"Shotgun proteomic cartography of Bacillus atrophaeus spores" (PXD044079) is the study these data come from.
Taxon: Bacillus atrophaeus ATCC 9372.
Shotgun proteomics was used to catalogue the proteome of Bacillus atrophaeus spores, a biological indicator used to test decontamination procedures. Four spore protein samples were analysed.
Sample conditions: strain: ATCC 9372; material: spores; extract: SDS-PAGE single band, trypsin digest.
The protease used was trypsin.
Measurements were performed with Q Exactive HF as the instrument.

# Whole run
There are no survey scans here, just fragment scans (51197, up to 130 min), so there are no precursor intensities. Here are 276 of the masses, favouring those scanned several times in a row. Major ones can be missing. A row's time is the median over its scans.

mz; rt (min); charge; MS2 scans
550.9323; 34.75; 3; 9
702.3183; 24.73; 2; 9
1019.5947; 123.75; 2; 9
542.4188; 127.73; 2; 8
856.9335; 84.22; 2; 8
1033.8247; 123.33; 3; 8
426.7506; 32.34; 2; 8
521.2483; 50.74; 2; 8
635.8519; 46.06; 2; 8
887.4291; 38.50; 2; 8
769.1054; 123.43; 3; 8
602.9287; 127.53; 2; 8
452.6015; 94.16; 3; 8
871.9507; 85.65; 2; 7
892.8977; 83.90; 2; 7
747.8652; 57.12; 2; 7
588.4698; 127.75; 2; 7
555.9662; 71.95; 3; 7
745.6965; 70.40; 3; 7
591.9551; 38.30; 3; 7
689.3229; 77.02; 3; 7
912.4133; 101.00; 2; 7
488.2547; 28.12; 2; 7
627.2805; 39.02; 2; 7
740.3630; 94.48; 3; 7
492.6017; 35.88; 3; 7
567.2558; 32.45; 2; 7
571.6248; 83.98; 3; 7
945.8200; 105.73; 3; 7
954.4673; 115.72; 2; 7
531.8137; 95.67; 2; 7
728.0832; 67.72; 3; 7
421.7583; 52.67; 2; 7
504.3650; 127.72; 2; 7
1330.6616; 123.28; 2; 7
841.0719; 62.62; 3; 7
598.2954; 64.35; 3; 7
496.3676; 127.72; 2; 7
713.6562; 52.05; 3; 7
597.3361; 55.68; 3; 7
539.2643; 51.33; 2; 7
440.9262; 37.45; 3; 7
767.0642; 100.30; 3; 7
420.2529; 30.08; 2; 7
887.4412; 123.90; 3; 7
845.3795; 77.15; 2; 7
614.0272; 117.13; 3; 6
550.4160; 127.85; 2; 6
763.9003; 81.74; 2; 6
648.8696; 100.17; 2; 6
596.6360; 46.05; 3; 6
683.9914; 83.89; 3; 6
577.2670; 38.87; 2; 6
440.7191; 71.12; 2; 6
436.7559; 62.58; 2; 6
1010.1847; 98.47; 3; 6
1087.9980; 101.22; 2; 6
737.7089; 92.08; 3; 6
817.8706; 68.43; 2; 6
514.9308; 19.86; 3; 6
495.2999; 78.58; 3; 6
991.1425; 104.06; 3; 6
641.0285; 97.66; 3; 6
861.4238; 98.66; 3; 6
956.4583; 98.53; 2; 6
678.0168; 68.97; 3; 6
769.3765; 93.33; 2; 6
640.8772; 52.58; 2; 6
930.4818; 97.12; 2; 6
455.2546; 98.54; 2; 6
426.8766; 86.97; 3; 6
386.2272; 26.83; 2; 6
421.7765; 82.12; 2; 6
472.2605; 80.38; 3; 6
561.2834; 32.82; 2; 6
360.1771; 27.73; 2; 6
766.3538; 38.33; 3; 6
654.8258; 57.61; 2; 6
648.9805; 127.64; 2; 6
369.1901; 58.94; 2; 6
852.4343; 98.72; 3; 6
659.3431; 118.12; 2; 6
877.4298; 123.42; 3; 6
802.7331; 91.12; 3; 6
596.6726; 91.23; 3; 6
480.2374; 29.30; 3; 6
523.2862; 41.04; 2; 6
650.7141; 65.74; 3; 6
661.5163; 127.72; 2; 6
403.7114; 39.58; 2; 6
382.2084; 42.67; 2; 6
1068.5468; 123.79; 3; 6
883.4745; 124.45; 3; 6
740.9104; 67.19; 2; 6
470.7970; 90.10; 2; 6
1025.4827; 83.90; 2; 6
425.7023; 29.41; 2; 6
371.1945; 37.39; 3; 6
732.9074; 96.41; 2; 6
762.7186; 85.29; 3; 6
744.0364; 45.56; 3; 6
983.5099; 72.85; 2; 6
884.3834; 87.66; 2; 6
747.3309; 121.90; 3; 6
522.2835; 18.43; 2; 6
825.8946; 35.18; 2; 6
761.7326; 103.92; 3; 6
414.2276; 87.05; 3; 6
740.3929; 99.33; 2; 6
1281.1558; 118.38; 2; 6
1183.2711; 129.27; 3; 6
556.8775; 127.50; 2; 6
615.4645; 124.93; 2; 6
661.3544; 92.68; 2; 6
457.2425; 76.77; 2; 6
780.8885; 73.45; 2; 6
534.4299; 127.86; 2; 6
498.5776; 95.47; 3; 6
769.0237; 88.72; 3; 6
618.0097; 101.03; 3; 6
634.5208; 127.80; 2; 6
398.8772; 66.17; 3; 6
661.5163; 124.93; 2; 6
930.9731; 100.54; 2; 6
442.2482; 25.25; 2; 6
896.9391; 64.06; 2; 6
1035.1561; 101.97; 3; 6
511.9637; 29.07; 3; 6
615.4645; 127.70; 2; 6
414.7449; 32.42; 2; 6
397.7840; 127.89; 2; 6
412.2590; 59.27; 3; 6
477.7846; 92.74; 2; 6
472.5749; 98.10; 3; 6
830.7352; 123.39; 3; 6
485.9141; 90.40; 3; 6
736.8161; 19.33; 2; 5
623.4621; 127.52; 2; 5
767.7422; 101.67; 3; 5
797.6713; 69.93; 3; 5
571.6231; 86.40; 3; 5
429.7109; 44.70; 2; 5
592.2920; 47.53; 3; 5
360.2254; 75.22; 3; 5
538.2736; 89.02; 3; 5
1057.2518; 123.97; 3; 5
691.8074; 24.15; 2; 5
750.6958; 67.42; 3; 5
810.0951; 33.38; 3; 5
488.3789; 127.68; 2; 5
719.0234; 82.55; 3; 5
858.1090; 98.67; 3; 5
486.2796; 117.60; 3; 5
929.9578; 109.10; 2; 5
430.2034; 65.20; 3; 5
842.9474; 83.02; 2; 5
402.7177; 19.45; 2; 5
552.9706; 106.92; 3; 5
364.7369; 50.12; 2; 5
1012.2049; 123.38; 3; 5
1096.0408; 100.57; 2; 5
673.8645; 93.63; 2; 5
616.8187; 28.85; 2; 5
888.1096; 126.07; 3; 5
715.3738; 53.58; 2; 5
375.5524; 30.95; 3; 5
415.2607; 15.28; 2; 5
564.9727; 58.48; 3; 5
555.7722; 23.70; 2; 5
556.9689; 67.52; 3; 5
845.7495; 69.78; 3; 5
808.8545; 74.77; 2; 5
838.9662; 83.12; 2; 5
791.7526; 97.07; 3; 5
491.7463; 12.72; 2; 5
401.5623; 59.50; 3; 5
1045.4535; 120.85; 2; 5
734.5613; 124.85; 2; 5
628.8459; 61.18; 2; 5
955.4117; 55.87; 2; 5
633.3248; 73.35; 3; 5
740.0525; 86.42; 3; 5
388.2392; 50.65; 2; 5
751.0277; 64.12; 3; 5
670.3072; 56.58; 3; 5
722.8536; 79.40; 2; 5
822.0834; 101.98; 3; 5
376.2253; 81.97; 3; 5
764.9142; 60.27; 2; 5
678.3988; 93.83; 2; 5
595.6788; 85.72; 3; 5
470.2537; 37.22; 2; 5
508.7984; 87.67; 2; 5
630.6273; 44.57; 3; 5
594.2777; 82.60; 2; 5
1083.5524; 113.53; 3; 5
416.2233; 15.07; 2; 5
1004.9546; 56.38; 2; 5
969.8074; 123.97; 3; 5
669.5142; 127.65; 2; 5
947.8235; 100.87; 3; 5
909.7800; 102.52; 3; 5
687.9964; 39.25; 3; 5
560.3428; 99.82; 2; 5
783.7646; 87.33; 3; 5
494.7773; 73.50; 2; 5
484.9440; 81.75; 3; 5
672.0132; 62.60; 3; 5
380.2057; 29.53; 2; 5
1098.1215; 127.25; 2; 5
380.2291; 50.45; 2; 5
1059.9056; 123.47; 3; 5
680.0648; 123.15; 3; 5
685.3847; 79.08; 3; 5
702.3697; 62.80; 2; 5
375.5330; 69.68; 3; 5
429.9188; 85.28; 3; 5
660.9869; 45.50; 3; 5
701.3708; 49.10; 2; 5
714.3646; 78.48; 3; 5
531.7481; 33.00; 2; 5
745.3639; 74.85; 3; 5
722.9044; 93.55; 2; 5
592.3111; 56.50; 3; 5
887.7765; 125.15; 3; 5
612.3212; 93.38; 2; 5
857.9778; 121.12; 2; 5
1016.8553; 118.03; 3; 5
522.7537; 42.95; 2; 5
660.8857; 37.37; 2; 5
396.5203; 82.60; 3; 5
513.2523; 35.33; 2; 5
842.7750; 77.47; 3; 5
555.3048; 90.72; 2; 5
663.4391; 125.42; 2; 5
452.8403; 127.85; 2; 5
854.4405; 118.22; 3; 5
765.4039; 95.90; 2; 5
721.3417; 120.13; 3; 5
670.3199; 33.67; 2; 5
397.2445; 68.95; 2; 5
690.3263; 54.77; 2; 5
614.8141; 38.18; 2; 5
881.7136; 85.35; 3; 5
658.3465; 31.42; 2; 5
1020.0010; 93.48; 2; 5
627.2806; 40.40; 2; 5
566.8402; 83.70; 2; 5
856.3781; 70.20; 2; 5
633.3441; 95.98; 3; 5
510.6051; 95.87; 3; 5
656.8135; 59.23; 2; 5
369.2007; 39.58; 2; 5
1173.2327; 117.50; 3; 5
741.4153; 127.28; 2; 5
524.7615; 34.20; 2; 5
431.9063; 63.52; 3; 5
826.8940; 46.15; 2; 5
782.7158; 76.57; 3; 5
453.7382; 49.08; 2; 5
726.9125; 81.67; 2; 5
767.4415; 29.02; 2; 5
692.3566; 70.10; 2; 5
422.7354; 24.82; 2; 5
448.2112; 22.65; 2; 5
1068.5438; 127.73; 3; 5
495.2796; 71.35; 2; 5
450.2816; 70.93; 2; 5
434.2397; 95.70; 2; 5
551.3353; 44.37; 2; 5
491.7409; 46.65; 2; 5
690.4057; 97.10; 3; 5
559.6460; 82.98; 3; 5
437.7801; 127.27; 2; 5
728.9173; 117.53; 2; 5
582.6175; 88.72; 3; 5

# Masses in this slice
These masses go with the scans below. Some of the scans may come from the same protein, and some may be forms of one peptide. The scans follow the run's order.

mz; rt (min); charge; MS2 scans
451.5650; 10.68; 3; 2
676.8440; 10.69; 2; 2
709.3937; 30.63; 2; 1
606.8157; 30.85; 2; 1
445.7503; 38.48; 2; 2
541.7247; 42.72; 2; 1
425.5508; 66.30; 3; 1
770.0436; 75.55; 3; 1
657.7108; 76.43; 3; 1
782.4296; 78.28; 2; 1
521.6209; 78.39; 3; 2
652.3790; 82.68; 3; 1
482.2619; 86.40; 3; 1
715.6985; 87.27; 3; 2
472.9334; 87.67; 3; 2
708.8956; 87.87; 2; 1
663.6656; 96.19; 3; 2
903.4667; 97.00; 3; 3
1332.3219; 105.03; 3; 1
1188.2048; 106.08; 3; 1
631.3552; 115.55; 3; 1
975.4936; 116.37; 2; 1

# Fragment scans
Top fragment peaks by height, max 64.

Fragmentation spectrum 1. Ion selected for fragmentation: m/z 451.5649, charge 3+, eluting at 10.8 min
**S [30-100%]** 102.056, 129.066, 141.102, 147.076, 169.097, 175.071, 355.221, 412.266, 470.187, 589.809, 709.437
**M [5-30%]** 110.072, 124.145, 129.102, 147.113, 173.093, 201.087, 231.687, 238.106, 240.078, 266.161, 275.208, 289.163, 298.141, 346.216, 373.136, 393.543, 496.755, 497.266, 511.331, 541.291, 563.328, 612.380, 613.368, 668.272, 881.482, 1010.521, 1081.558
Putative peptide: SSPAEGDPTVHKK
Confidence: 99%
Protein: 2-oxoglutarate dehydrogenase E1 component (sucA, A0ABM5LXN8)
Fragment assignments: 102.056 is immonium E | 110.072 is immonium H | 129.102 is y1-18 | 141.102 is internal-PA-28 | 147.076 is a2 | 147.113 is y1 | 169.097 is internal-PA | 173.093 is internal-AE-28 | 175.071 is b2 | 201.087 is internal-AE | 266.161 is internal-HK | 275.208 is y2 | 298.141 is internal-PAE | 346.216 is y6-18^2+ | 355.221 is y6^2+ | 373.136 is internal-AEGD | 393.543 is y11^3+ | 412.266 is y3 | 470.187 is internal-PAEGD | 496.755 is y9-18^2+ | 511.331 is y4 | 541.291 is y10^2+ | 563.328 is internal-PTVHK | 589.809 is y11^2+ | 612.380 is y5 | 709.437 is y6 | 881.482 is y8 | 1010.521 is y9 | 1081.558 is y10

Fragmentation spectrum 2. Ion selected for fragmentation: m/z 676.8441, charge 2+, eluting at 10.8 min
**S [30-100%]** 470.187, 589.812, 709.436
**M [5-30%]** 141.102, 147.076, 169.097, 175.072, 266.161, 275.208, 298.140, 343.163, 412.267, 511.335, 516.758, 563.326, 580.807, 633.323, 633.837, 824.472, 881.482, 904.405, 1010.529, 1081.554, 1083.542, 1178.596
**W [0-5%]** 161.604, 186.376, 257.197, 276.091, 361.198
The same neutral mass as scan 1, in a different charge state and at about the same time. Shared peaks include that scan's y2, y3, y4, y6, y8, y9, y10 and y11^2+.
Putative peptide: SSPAEGDPTVHKK
Confidence: 99%
Protein: 2-oxoglutarate dehydrogenase E1 component (sucA, A0ABM5LXN8)
Fragment assignments: 141.102 is internal-PA-28 | 147.076 is a2 | 169.097 is internal-PA | 175.072 is b2 | 257.197 is y2-18 | 266.161 is internal-HK | 275.208 is y2 | 298.140 is internal-PAE | 343.163 is b4 | 412.267 is y3 | 470.187 is internal-PAEGD | 511.335 is y4 | 580.807 is y11-18^2+ | 589.812 is y11^2+ | 633.323 is y12^2+ | 709.436 is y6 | 824.472 is y7 | 881.482 is y8 | 1010.529 is y9 | 1081.554 is y10

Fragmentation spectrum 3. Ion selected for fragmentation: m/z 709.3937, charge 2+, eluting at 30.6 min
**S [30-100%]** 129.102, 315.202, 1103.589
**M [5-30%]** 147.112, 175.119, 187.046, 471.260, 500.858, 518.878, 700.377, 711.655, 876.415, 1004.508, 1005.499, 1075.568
Putative peptide: RIEDAYQKVPAK
Confidence: 90%
Protein: 2-oxoglutarate dehydrogenase E1 component (sucA, A0ABM5LXN8)
Fragment assignments: 129.102 is y1-18 | 147.112 is y1 | 315.202 is y3 | 700.377 is parent-18^2+ | 876.415 is b7 | 1004.508 is b8 | 1103.589 is b9

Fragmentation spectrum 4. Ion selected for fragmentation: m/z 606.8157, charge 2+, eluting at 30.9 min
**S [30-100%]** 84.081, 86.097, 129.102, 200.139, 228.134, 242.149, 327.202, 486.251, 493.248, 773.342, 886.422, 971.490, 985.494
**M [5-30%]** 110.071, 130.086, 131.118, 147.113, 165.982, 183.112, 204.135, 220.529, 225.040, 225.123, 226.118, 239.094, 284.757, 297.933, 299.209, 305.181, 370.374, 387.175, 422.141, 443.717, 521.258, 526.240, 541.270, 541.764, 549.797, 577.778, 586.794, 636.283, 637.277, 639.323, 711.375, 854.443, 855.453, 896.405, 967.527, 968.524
Putative peptide: NLVLHDSETGK
Confidence: 99%
Protein: 2-oxoglutarate dehydrogenase E1 component (sucA, A0ABM5LXN8)
Fragment assignments: 84.081 is immonium K-17 | 86.097 is immonium L/I | 110.071 is immonium H | 129.102 is y1-18 | 130.086 is y1-17 | 147.113 is y1 | 200.139 is a2 | 204.135 is y2 | 228.134 is b2 | 299.209 is a3 | 305.181 is y3 | 327.202 is b3 | 387.175 is y7^2+ | 443.717 is y8^2+ | 493.248 is y9^2+ | 521.258 is y5 | 549.797 is y10^2+ | 636.283 is y6 | 773.342 is y7 | 886.422 is y8 | 985.494 is y9

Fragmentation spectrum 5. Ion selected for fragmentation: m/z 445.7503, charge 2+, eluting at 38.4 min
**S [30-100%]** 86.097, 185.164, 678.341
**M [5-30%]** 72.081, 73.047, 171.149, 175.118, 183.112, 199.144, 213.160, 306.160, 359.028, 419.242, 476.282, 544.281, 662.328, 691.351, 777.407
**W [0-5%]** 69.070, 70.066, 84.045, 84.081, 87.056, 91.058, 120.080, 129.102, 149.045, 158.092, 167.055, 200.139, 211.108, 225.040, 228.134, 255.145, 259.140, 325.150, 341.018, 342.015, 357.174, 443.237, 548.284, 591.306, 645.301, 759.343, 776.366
Putative peptide: IVSDSLTR
Confidence: 99%
Protein: 2-oxoglutarate dehydrogenase E1 component (sucA, A0ABM5LXN8)
Fragment assignments: 72.081 is immonium V | 86.097 is immonium L/I | 158.092 is y1-17 | 175.118 is y1 | 185.164 is a2 | 213.160 is b2 | 259.140 is y2-17 | 476.282 is y4 | 591.306 is y5 | 678.341 is y6 | 777.407 is y7
Probable co-eluting peptide: LNNEIMR [z=2] - 228.134 is b2 | 306.160 is y2 | 419.242 is y3 | 548.284 is y4 | 662.328 is y5 | 776.366 is y6

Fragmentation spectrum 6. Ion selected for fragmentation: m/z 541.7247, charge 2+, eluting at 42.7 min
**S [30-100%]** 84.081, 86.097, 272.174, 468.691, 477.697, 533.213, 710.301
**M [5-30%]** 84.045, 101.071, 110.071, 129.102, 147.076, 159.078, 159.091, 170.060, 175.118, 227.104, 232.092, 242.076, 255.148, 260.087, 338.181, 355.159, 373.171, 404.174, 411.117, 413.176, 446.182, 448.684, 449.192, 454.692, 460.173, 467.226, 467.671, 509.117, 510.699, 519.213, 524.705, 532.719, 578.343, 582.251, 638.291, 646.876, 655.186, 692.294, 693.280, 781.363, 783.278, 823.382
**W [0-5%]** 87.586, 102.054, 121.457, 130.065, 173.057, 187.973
Putative peptide: no reliable match

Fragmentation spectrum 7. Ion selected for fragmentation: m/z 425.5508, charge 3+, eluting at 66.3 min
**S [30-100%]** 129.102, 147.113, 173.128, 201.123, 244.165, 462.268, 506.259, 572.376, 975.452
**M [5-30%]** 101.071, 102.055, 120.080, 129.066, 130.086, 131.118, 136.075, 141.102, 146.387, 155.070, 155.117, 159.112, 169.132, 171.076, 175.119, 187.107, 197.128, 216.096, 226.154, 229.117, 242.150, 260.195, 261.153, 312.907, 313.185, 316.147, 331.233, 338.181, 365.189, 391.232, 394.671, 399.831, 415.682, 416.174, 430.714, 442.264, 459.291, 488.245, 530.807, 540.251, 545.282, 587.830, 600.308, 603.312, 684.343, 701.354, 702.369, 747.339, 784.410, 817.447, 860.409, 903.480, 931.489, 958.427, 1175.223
Putative peptide: VSIDISDHFNK
Confidence: 99%
Protein: 2-oxoglutarate dehydrogenase E1 component (sucA, A0ABM5LXN8)
Fragment assignments: 120.080 is immonium F | 129.102 is y1-18 | 130.086 is y1-17 | 147.113 is y1 | 159.112 is a2 | 187.107 is b2 | 261.153 is y2 | 316.147 is internal-SID | 430.714 is y7^2+ | 545.282 is y4 | 747.339 is y6 | 860.409 is y7 | 958.427 is y8-17 | 975.452 is y8
Probable co-eluting peptide: KFTEPVIQALK [z=3] - 260.195 is y2 | 331.233 is y3 | 459.291 is y4 | 506.259 is b4 | 572.376 is y5 | 603.312 is b5

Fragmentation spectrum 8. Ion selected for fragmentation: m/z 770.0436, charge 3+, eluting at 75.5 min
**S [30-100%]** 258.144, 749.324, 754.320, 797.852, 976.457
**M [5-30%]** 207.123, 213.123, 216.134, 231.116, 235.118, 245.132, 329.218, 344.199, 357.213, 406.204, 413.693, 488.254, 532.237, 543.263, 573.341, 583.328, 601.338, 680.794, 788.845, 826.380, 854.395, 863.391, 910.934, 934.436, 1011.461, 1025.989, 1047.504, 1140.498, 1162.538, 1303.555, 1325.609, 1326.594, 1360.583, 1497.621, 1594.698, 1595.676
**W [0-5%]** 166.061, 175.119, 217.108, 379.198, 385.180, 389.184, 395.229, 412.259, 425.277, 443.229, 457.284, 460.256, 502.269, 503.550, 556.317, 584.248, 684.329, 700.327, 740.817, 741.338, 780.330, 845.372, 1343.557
Putative peptide: SGLVMLLPHGYEGQGPEHSSGR
Confidence: 99%
Protein: 2-oxoglutarate dehydrogenase E1 component (sucA, A0ABM5LXN8)
Fragment assignments: 175.119 is y1 | 207.123 is internal-PH-28 | 231.116 is internal-VM | 235.118 is internal-PH | 245.132 is internal-ML | 258.144 is b3 | 329.218 is a4 | 344.199 is internal-LVM | 357.213 is b4 | 385.180 is y7^2+ | 406.204 is y4 | 413.693 is y8^2+ | 457.284 is internal-LVML | 460.256 is a5 | 488.254 is b5 | 543.263 is y5 | 573.341 is a6 | 583.328 is b6-18 | 584.248 is internal-PHGYE | 601.338 is b6 | 680.794 is y13^2+ | 684.329 is y19^3+ | 740.817 is y14-17^2+ | 749.324 is y14^2+ | 788.845 is y15-18^2+ | 797.852 is y15^2+ | 826.380 is y8 | 854.395 is y16^2+ | 910.934 is y17^2+ | 976.457 is y18^2+ | 1011.461 is y10 | 1025.989 is y19^2+ | 1140.498 is y11 | 1303.555 is y12 | 1343.557 is y13-17 | 1360.583 is y13 | 1594.698 is y15
Probable co-eluting peptide: SKYDLAYYTSMAK [z=2] - 216.134 is b2 | 379.198 is b3 | 700.327 is y6 | 863.391 is y7 | 934.436 is y8 | 1162.538 is y10 | 1325.609 is y11

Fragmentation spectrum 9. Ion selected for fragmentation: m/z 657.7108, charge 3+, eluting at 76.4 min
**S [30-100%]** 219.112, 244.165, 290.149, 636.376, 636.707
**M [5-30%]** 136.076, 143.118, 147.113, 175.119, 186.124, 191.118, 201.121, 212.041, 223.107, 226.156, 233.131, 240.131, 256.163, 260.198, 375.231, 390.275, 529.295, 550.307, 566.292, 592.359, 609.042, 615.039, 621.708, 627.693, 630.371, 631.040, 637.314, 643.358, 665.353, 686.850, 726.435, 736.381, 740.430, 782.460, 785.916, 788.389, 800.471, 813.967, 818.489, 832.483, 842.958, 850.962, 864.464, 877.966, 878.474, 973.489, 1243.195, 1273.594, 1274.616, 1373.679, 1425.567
Putative peptide: M(ox)LLREEIRPLVIM(ox)TPK
Confidence: 90%
Protein: 2-oxoglutarate dehydrogenase E1 component (sucA, A0ABM5LXN8)
Fragment assignments: 147.113 is y1 | 233.131 is a2 | 244.165 is y2 | 529.295 is b8^2+ | 592.359 is y10^2+ | 636.376 is parent-64^3+ | 636.707 is parent-64^3+ iso1 | 740.430 is b12^2+ | 788.389 is b6 | 800.471 is y7-17 | 813.967 is b13^2+ | 864.464 is b14^2+

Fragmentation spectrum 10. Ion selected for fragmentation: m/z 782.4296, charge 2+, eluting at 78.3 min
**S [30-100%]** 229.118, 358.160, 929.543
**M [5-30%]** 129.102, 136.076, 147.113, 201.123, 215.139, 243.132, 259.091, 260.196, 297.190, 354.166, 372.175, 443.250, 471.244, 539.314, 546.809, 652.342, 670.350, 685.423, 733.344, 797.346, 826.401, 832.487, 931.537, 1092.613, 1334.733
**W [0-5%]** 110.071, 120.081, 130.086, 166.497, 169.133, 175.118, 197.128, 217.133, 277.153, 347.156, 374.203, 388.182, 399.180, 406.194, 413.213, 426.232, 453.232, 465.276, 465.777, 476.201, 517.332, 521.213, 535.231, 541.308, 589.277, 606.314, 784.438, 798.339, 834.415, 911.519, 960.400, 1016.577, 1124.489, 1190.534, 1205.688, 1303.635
Putative peptide: VEELYPFPAKEIK as its M+1 isotope
Confidence: 99%
Protein: 2-oxoglutarate dehydrogenase E1 component (sucA, A0ABM5LXN8)
Fragment assignments: 120.081 is immonium F | 129.102 is y1-18 | 130.086 is y1-17 | 136.076 is immonium Y | 147.113 is y1 | 201.123 is a2 | 215.139 is internal-EL-28 | 229.118 is b2 | 243.132 is internal-EL | 259.091 is internal-EE | 260.196 is y2 | 277.153 is internal-LY | 297.190 is internal-PAK | 354.166 is internal-EEL-18 | 358.160 is b3 | 372.175 is internal-EEL | 406.194 is internal-ELY | 426.232 is internal-PAKE | 443.250 is a4 | 453.232 is b4-18 | 465.276 is y8^2+ | 465.777 is y8^2+ iso1 | 471.244 is b4 | 517.332 is y4 | 539.314 is internal-PAKEI | 541.308 is internal-PFPAK | 546.809 is y9^2+ | 670.350 is internal-PFPAKE | 685.423 is y6 | 832.487 is y7 | 929.543 is y8 | 1092.613 is y9 | 1205.688 is y10 | 1334.733 is y11

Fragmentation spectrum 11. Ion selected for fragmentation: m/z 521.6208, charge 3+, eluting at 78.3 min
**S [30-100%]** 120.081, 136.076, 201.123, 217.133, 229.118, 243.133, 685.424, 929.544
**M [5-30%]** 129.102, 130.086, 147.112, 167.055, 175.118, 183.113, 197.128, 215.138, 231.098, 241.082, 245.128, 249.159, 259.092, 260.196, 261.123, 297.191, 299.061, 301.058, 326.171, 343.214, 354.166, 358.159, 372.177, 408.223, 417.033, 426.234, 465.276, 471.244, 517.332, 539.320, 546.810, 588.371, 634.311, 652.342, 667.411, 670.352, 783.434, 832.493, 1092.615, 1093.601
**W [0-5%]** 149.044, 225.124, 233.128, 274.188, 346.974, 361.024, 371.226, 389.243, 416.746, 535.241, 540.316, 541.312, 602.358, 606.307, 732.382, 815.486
Putative peptide: VEELYPFPAKEIK
Confidence: 99%
Protein: 2-oxoglutarate dehydrogenase E1 component (sucA, A0ABM5LXN8)
Fragment assignments: 120.081 is immonium F | 129.102 is y1-18 | 130.086 is y1-17 | 136.076 is immonium Y | 147.112 is y1 | 201.123 is a2 | 215.138 is internal-EL-28 | 217.133 is internal-PF-28 | 225.124 is internal-EL-18 | 229.118 is b2 | 231.098 is internal-EE-28 | 233.128 is internal-YP-28 | 241.082 is internal-EE-18 | 243.133 is internal-EL | 245.128 is internal-PF | 259.092 is internal-EE | 260.196 is y2 | 261.123 is internal-YP | 297.191 is internal-PAK | 343.214 is y6^2+ | 354.166 is internal-EEL-18 | 358.159 is b3 | 371.226 is y3-18 | 372.177 is internal-EEL | 389.243 is y3 | 416.746 is y7^2+ | 426.234 is internal-PAKE | 465.276 is y8^2+ | 471.244 is b4 | 517.332 is y4 | 535.241 is internal-EELY | 539.320 is internal-PAKEI | 541.312 is internal-PFPAK | 546.810 is y9^2+ | 588.371 is y5 | 634.311 is b5 | 652.342 is b11^2+ | 667.411 is y6-18 | 670.352 is internal-PFPAKE | 685.424 is y6 | 732.382 is y12^2+ | 832.493 is y7 | 929.544 is y8 | 1092.615 is y9

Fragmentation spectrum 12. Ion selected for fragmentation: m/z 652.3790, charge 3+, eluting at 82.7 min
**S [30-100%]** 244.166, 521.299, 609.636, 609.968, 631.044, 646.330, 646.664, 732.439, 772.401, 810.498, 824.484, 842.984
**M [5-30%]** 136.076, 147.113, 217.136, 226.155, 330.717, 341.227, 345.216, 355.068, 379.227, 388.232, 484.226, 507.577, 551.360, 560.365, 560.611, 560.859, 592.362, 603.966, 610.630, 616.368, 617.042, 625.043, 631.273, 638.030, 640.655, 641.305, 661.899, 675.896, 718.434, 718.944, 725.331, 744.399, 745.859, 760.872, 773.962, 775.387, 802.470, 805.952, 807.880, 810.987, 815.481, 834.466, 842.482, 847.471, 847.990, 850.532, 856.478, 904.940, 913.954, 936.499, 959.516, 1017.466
Against scan 9, the neutral mass is about 16.00 Da lighter. Recurring here: scan 9's y1, y2 and y10^2+. Moved by the same mass, divided by the ion's charge: that scan's b6 to 772.401, b8^2+ to 521.299, b12^2+ to 732.439, b13^2+ to 805.952, b14^2+ to 856.478.
Putative peptide: MLLREEIRPLVIM(ox)TPK
Confidence: 90%
Protein: 2-oxoglutarate dehydrogenase E1 component (sucA, A0ABM5LXN8)
Fragment assignments: 147.113 is y1 | 217.136 is a2 | 226.155 is y2-18 | 244.166 is y2 | 345.216 is y3 | 521.299 is b8^2+ | 560.365 is y10-64^2+ | 592.362 is y10^2+ | 631.044 is parent-64^3+ | 675.896 is b11^2+ | 732.439 is b12^2+ | 772.401 is b6 | 805.952 is b13^2+ | 847.471 is b14-18^2+ | 850.532 is y8-64 | 856.478 is b14^2+

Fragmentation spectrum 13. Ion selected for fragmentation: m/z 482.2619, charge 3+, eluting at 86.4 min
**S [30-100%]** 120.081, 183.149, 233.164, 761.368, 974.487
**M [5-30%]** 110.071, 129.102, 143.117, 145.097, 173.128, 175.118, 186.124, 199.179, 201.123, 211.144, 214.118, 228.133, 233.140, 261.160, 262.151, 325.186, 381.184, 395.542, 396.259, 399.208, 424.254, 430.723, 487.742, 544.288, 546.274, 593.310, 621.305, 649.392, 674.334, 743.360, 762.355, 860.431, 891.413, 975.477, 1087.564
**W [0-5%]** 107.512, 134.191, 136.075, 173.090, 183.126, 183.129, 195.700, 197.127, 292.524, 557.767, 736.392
Putative peptide: FLPLNVSGAFHSR
Confidence: 99%
Protein: Malonyl CoA-acyl carrier protein transacylase (BATR1942_06355, A0ABM5LWJ9)
Fragment assignments: 110.071 is immonium H | 120.081 is immonium F | 175.118 is y1 | 183.149 is internal-LP-28 | 186.124 is internal-NV-28 | 211.144 is internal-LP | 214.118 is internal-NV | 228.133 is internal-LN | 233.164 is a2 | 261.160 is b2 | 262.151 is y2 | 325.186 is internal-PLN | 381.184 is y7^2+ | 395.542 is y11^3+ | 399.208 is y3 | 424.254 is internal-PLNV | 430.723 is y8^2+ | 487.742 is y9^2+ | 544.288 is y10^2+ | 546.274 is y4 | 674.334 is y6 | 743.360 is y7-18 | 761.368 is y7 | 860.431 is y8 | 974.487 is y9 | 1087.564 is y10

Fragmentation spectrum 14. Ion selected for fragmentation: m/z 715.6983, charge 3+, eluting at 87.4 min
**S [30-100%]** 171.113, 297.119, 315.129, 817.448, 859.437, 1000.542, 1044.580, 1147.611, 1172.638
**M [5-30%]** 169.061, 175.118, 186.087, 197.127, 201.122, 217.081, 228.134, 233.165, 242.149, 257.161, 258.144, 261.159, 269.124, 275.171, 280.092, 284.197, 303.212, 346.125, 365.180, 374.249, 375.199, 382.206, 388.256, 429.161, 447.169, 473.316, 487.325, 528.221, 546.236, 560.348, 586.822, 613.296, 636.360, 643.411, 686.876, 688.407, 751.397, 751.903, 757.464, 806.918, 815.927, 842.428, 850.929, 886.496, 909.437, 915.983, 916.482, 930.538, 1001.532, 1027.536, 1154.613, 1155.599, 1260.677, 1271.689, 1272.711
Putative peptide: EGQISEETVQNIEQSVAKR
Confidence: 99%
Protein: 2-oxoglutarate dehydrogenase E1 component (sucA, A0ABM5LXN8)
Fragment assignments: 169.061 is b2-18 | 171.113 is internal-VA | 175.118 is y1 | 186.087 is internal-GQ | 201.122 is internal-IS | 217.081 is internal-SE | 228.134 is internal-VQ | 242.149 is internal-QI | 258.144 is internal-SVA | 297.119 is b3-18 | 303.212 is y2 | 315.129 is b3 | 346.125 is internal-SEE | 374.249 is y3 | 447.169 is internal-SEET | 473.316 is y4 | 560.348 is y5 | 586.822 is y10^2+ | 636.360 is y11^2+ | 686.876 is y12^2+ | 688.407 is y6 | 751.397 is y13^2+ | 751.903 is y13^2+ iso1 | 806.918 is y14-18^2+ | 815.927 is y14^2+ | 817.448 is y7 | 850.929 is y15-17^2+ | 859.437 is y15^2+ | 915.983 is y16^2+ | 916.482 is y16^2+ iso1 | 930.538 is y8 | 1027.536 is y9-17 | 1044.580 is y9 | 1154.613 is y10-18 | 1155.599 is y10-17 | 1172.638 is y10 | 1271.689 is y11

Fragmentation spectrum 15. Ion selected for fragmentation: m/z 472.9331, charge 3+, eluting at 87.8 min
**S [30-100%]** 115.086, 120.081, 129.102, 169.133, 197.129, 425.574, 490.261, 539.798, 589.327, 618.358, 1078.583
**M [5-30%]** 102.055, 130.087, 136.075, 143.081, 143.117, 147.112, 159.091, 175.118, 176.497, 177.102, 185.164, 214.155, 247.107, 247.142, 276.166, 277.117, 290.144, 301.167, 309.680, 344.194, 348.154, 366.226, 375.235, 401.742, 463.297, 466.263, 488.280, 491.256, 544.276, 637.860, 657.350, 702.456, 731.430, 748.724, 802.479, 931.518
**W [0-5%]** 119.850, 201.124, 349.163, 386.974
Putative peptide: AAPVFEAIKDVTR
Confidence: 99%
Protein: Malonyl CoA-acyl carrier protein transacylase (BATR1942_06355, A0ABM5LWJ9)
Fragment assignments: 102.055 is immonium E | 115.086 is a2 | 120.081 is immonium F | 143.081 is b2 | 169.133 is internal-PV-28 | 175.118 is y1 | 197.129 is internal-PV | 201.124 is internal-VT | 247.142 is internal-VF | 276.166 is y2 | 277.117 is internal-FE | 301.167 is y5-17^2+ | 309.680 is y5^2+ | 344.194 is internal-PVF | 348.154 is internal-FEA | 366.226 is y6^2+ | 375.235 is y3 | 401.742 is y7^2+ | 425.574 is y11^3+ | 466.263 is y8^2+ | 490.261 is y4 | 539.798 is y9^2+ | 544.276 is internal-PVFEA | 589.327 is y10^2+ | 618.358 is y5 | 637.860 is y11^2+ | 731.430 is y6 | 802.479 is y7 | 931.518 is y8 | 1078.583 is y9

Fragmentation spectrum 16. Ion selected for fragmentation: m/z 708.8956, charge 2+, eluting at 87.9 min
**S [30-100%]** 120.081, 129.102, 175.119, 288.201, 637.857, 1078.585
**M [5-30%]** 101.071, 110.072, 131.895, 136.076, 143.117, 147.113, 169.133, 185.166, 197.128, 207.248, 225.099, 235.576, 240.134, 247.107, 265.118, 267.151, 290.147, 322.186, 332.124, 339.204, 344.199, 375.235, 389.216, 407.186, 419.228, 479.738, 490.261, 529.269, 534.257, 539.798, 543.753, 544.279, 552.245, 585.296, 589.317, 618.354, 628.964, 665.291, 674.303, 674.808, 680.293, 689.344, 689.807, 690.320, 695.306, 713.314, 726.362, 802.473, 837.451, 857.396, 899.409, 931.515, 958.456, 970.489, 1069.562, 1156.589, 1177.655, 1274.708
Same neutral mass as scan 15, at another charge and at about the same time. Recurring here: that scan's y3, y4, y5, y7, y8, y9, y9^2+ and y11^2+.
Putative peptide: AAPVFEAIKDVTR
Confidence: 99%
Protein: Malonyl CoA-acyl carrier protein transacylase (BATR1942_06355, A0ABM5LWJ9)
Fragment assignments: 120.081 is immonium F | 175.119 is y1 | 240.134 is b3 | 339.204 is b4 | 344.199 is internal-PVF | 375.235 is y3 | 490.261 is y4 | 539.798 is y9^2+ | 544.279 is internal-PVFEA | 618.354 is y5 | 637.857 is y11^2+ | 802.473 is y7 | 931.515 is y8 | 1078.585 is y9 | 1177.655 is y10 | 1274.708 is y11

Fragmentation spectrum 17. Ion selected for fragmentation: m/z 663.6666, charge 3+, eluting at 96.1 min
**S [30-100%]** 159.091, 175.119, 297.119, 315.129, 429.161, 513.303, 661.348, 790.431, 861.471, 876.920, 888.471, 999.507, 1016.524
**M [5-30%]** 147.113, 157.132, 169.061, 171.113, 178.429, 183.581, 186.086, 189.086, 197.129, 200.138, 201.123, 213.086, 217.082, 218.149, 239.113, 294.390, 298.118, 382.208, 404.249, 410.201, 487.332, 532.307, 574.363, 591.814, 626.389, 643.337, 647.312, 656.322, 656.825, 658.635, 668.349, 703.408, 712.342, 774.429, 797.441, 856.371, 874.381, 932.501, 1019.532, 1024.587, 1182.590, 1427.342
Against scan 14, this peptide measures about 156.10 Da lighter. Shared peaks include scan 14's b3. Moved by the same mass: scan 14's y2 to 147.113 (y1 here), y3 to 218.149 (y2 here), y5 to 404.249 (y4 here), y6 to 532.307 (y5 here), y7 to 661.348 (y6 here).
Putative peptide: EGQISEETVQNIEQSVAK
Confidence: 99%
Protein: 2-oxoglutarate dehydrogenase E1 component (sucA, A0ABM5LXN8)
Fragment assignments: 147.113 is y1 | 169.061 is b2-18 | 171.113 is internal-VA | 186.086 is internal-GQ | 189.086 is internal-SE-28 | 200.138 is y2-18 | 201.123 is y2-17 | 217.082 is internal-SE | 218.149 is y2 | 297.119 is b3-18 | 315.129 is b3 | 404.249 is y4 | 410.201 is b4-18 | 532.307 is y5 | 643.337 is y6-18 | 661.348 is y6 | 774.429 is y7 | 856.371 is b8-18 | 874.381 is b8 | 888.471 is y8 | 999.507 is y9-17 | 1016.524 is y9

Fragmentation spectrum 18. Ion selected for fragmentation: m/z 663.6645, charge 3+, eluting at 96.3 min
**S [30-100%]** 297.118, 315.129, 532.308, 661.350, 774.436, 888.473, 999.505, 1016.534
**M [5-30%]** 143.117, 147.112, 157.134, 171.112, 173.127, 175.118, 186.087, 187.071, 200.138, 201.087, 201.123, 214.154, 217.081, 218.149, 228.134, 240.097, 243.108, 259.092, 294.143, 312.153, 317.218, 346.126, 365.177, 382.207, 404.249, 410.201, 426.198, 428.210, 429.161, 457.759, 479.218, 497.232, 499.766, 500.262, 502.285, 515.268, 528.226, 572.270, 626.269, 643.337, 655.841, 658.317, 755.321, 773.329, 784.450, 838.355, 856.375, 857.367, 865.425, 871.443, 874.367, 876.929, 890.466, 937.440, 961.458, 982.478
The same precursor as scan 17 and at about the same time. Shared peaks include scan 17's y1, y2, y4, y5, y6, y7, y8 and y9.
Putative peptide: EGQISEETVQNIEQSVAK
Confidence: 99%
Protein: 2-oxoglutarate dehydrogenase E1 component (sucA, A0ABM5LXN8)
Fragment assignments: 143.117 is internal-VA-28 | 147.112 is y1 | 171.112 is internal-VA | 186.087 is internal-GQ | 187.071 is b2 | 200.138 is y2-18 | 201.123 is y2-17 | 217.081 is internal-SE | 218.149 is y2 | 228.134 is internal-VQ | 243.108 is internal-QN | 259.092 is internal-EE | 297.118 is b3-18 | 315.129 is b3 | 317.218 is y3 | 346.126 is internal-SEE | 404.249 is y4 | 410.201 is b4-18 | 428.210 is b4 | 497.232 is b5-18 | 499.766 is y9-18^2+ | 500.262 is y9-17^2+ | 532.308 is y5 | 626.269 is b6-18 | 643.337 is y6-18 | 661.350 is y6 | 755.321 is b7-18 | 773.329 is b7 | 774.436 is y7 | 856.375 is b8-18 | 871.443 is y8-17 | 874.367 is b8 | 888.473 is y8 | 999.505 is y9-17 | 1016.534 is y9

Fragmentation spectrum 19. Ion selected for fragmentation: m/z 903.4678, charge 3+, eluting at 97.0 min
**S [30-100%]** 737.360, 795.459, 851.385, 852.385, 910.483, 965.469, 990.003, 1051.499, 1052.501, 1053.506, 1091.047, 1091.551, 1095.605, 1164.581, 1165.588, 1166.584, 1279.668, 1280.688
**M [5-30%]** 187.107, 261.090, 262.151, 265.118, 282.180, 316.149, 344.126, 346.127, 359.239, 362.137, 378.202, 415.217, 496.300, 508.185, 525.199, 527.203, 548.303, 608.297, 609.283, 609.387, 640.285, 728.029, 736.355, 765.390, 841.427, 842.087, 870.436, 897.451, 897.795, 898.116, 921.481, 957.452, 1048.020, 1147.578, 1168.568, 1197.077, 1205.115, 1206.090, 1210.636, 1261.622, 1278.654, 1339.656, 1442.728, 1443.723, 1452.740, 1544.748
Putative peptide: VSIDISDHFNKLEDGKDWLHIAR
Confidence: 99%
Protein: 2-oxoglutarate dehydrogenase E1 component (sucA, A0ABM5LXN8)
Fragment assignments: 187.107 is b2 | 282.180 is b3-18 | 316.149 is internal-SID | 359.239 is y3 | 415.217 is b4 | 496.300 is y4 | 548.303 is y9^2+ | 609.387 is y5 | 795.459 is y6 | 841.427 is y21^3+ | 870.436 is y22^3+ | 897.451 is parent-18^3+ | 897.795 is parent-17^3+ | 910.483 is y7 | 921.481 is y15^2+ | 957.452 is b17^2+ | 990.003 is y16^2+ | 1091.047 is y18^2+ | 1091.551 is y18^2+ iso1 | 1095.605 is y9 | 1147.578 is y19^2+ | 1166.584 is b20-18^2+ | 1205.115 is y20^2+ | 1210.636 is y10 | 1261.622 is y21^2+ | 1339.656 is y11 | 1452.740 is y12

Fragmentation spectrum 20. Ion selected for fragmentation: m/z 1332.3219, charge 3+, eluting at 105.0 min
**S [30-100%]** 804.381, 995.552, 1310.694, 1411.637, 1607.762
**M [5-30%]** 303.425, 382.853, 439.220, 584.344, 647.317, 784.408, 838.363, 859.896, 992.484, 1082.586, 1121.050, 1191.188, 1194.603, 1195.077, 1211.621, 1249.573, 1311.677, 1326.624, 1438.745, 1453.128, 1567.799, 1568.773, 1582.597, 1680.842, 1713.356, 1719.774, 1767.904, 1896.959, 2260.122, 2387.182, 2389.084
Putative peptide: SLLRNPNTVSEVQELSESQFQPVYEQSGLSHAYEK as its M+1 isotope
Confidence: 90%
Protein: 2-oxoglutarate dehydrogenase E1 component (sucA, A0ABM5LXN8)
Fragment assignments: 439.220 is y3 | 584.344 is b5 | 647.317 is y5 | 784.408 is b14^2+ | 804.381 is y14^2+ | 859.896 is y15-17^2+ | 992.484 is b18^2+ | 995.552 is b9 | 1082.586 is b10 | 1121.050 is b20-18^2+ | 1194.603 is b11-17 | 1211.621 is b11 | 1310.694 is b12 | 1411.637 is y12 | 1438.745 is b13 | 1567.799 is b14 | 1607.762 is y14 | 1767.904 is b16 | 1896.959 is b17 | 2387.182 is b21

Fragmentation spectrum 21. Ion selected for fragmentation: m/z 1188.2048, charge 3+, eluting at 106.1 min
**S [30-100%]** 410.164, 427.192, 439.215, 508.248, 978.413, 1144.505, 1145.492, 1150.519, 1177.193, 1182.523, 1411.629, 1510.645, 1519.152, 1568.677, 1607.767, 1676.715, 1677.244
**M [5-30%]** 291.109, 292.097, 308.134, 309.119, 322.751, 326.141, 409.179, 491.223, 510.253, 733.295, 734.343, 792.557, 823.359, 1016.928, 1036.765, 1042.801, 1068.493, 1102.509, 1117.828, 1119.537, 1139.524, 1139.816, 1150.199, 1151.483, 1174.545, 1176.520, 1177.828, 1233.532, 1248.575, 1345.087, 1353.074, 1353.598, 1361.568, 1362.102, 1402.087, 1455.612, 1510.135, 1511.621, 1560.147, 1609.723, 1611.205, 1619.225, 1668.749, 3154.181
Putative peptide: NPNTVSEVQELSESQFQPVYEQSGLSHAYEK with a calcium ion in place of two protons (+37.947 Da); the site is not settled
Confidence: 40%
Protein: 2-oxoglutarate dehydrogenase E1 component (sucA, A0ABM5LXN8), if the peptide is right
Fragment assignments: 308.134 is b3-18 | 309.119 is b3-17 | 326.141 is b3 | 409.179 is b4-18 | 410.164 is b4-17 | 427.192 is b4 | 439.215 is y3 | 491.223 is internal-SQFQ | 508.248 is b5-18 | 510.253 is y4 | 734.343 is y6 | 1102.509 is y10-17 | 1117.828 is y29^3+ | 1119.537 is y10 | 1176.520 is y20^2+ | 1182.523 is parent-17^3+ | 1248.575 is y11 | 1353.074 is y23-17^2+ | 1361.568 is y23^2+ | 1411.629 is y12 | 1510.135 is y26-18^2+ | 1510.645 is y26-17^2+ | 1519.152 is y26^2+ | 1568.677 is y27^2+ | 1607.767 is y14 | 1619.225 is y28^2+

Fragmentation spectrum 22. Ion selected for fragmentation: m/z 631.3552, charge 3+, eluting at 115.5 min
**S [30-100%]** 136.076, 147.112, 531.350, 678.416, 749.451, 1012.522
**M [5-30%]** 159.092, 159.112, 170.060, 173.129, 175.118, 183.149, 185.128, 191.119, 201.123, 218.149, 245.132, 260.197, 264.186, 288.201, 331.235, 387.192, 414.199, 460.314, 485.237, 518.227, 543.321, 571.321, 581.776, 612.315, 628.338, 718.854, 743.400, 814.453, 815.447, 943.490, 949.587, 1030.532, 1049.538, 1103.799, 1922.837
Putative peptide: KVEWSLAESLAFASILK
Confidence: 99%
Protein: 2-oxoglutarate dehydrogenase E1 component (sucA, A0ABM5LXN8)
Fragment assignments: 147.112 is y1 | 159.092 is immonium W | 173.129 is internal-SL-28 | 185.128 is internal-LA | 201.123 is internal-SL | 260.197 is y2 | 460.314 is y4 | 531.350 is y5 | 612.315 is b5-18 | 678.416 is y6 | 743.400 is b6 | 749.451 is y7 | 814.453 is b7 | 943.490 is b8 | 949.587 is y9 | 1012.522 is b9-18 | 1030.532 is b9

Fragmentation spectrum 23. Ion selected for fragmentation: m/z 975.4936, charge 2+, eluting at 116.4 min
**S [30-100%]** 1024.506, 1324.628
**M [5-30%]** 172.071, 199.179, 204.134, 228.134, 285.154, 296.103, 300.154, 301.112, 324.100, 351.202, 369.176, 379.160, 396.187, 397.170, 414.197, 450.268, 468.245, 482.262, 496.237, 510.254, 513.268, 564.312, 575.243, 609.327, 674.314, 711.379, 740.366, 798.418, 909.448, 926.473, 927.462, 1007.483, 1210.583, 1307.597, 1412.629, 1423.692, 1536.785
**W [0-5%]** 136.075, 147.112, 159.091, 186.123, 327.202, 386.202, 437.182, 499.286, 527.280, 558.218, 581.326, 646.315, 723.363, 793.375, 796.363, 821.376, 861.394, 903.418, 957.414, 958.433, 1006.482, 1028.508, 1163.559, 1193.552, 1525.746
Putative peptide: LNGELVNWPESFNVFGK
Confidence: 99%
Protein: 2-oxoglutarate dehydrogenase E1 component (sucA, A0ABM5LXN8)
Fragment assignments: 147.112 is y1 | 159.091 is immonium W | 172.071 is internal-NG | 186.123 is y2-18 | 204.134 is y2 | 228.134 is b2 | 285.154 is b3 | 300.154 is internal-GEL | 301.112 is internal-NGE | 327.202 is internal-LVN | 351.202 is y3 | 386.202 is a4 | 396.187 is b4-18 | 397.170 is b4-17 | 414.197 is b4 | 450.268 is y4 | 499.286 is a5 | 510.254 is b5-17 | 527.280 is b5 | 564.312 is y5 | 575.243 is internal-PESFN | 609.327 is b6-17 | 674.314 is internal-PESFNV | 711.379 is y6 | 723.363 is b7-17 | 798.418 is y7 | 909.448 is b8-17 | 926.473 is b8 | 927.462 is y8 | 1007.483 is y9-17 | 1024.506 is y9 | 1193.552 is y10-17 | 1210.583 is y10 | 1307.597 is y11-17 | 1324.628 is y11 | 1423.692 is y12 | 1536.785 is y13

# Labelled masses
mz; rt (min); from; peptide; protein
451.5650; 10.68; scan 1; SSPAEGDPTVHKK; sucA
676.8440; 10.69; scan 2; SSPAEGDPTVHKK; sucA
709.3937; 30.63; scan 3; RIEDAYQKVPAK; sucA
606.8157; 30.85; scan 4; NLVLHDSETGK; sucA
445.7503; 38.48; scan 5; IVSDSLTR; sucA
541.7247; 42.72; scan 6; unlabelled; -
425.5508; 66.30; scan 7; VSIDISDHFNK; sucA
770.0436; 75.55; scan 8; SGLVMLLPHGYEGQGPEHSSGR; sucA
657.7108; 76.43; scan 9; M(ox)LLREEIRPLVIM(ox)TPK; sucA
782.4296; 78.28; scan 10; VEELYPFPAKEIK as its M+1 isotope; sucA
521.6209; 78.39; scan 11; VEELYPFPAKEIK; sucA
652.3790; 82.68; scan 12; MLLREEIRPLVIM(ox)TPK; sucA
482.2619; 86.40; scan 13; FLPLNVSGAFHSR; Malonyl CoA-acyl carrier protein transacylase (A0ABM5LWJ9)
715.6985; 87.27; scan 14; EGQISEETVQNIEQSVAKR; sucA
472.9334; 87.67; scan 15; AAPVFEAIKDVTR; Malonyl CoA-acyl carrier protein transacylase (A0ABM5LWJ9)
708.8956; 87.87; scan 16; AAPVFEAIKDVTR; Malonyl CoA-acyl carrier protein transacylase (A0ABM5LWJ9)
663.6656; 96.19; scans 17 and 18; EGQISEETVQNIEQSVAK; sucA
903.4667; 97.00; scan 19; VSIDISDHFNKLEDGKDWLHIAR; sucA
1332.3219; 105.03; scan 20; SLLRNPNTVSEVQELSESQFQPVYEQSGLSHAYEK as its M+1 isotope; sucA
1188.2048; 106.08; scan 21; NPNTVSEVQELSESQFQPVYEQSGLSHAYEK with a calcium ion in place of two protons (+37.947 Da) (unlocalised) (only a guess); sucA, if the peptide is right
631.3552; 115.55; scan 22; KVEWSLAESLAFASILK; sucA
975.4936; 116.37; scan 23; LNGELVNWPESFNVFGK; sucA

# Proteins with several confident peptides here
- Scans 1, 2, 3, 4, 5, 7, 8, 9, 10, 11, 12, 14, 17, 18, 19, 20, 22 and 23: 14 peptides of 2-oxoglutarate dehydrogenase E1 component (sucA, A0ABM5LXN8). These scans cover residues 499-528, 561-577, 594-610, 631-641, 716-737, 771-821, 832-867, 918-930 and 935-942 of its 944 residues. Scan 21 may belong here too.
- Scans 13, 15 and 16: 2 peptides of Malonyl CoA-acyl carrier protein transacylase (BATR1942_06355, A0ABM5LWJ9). These scans cover residues 170-195 of its 288 residues.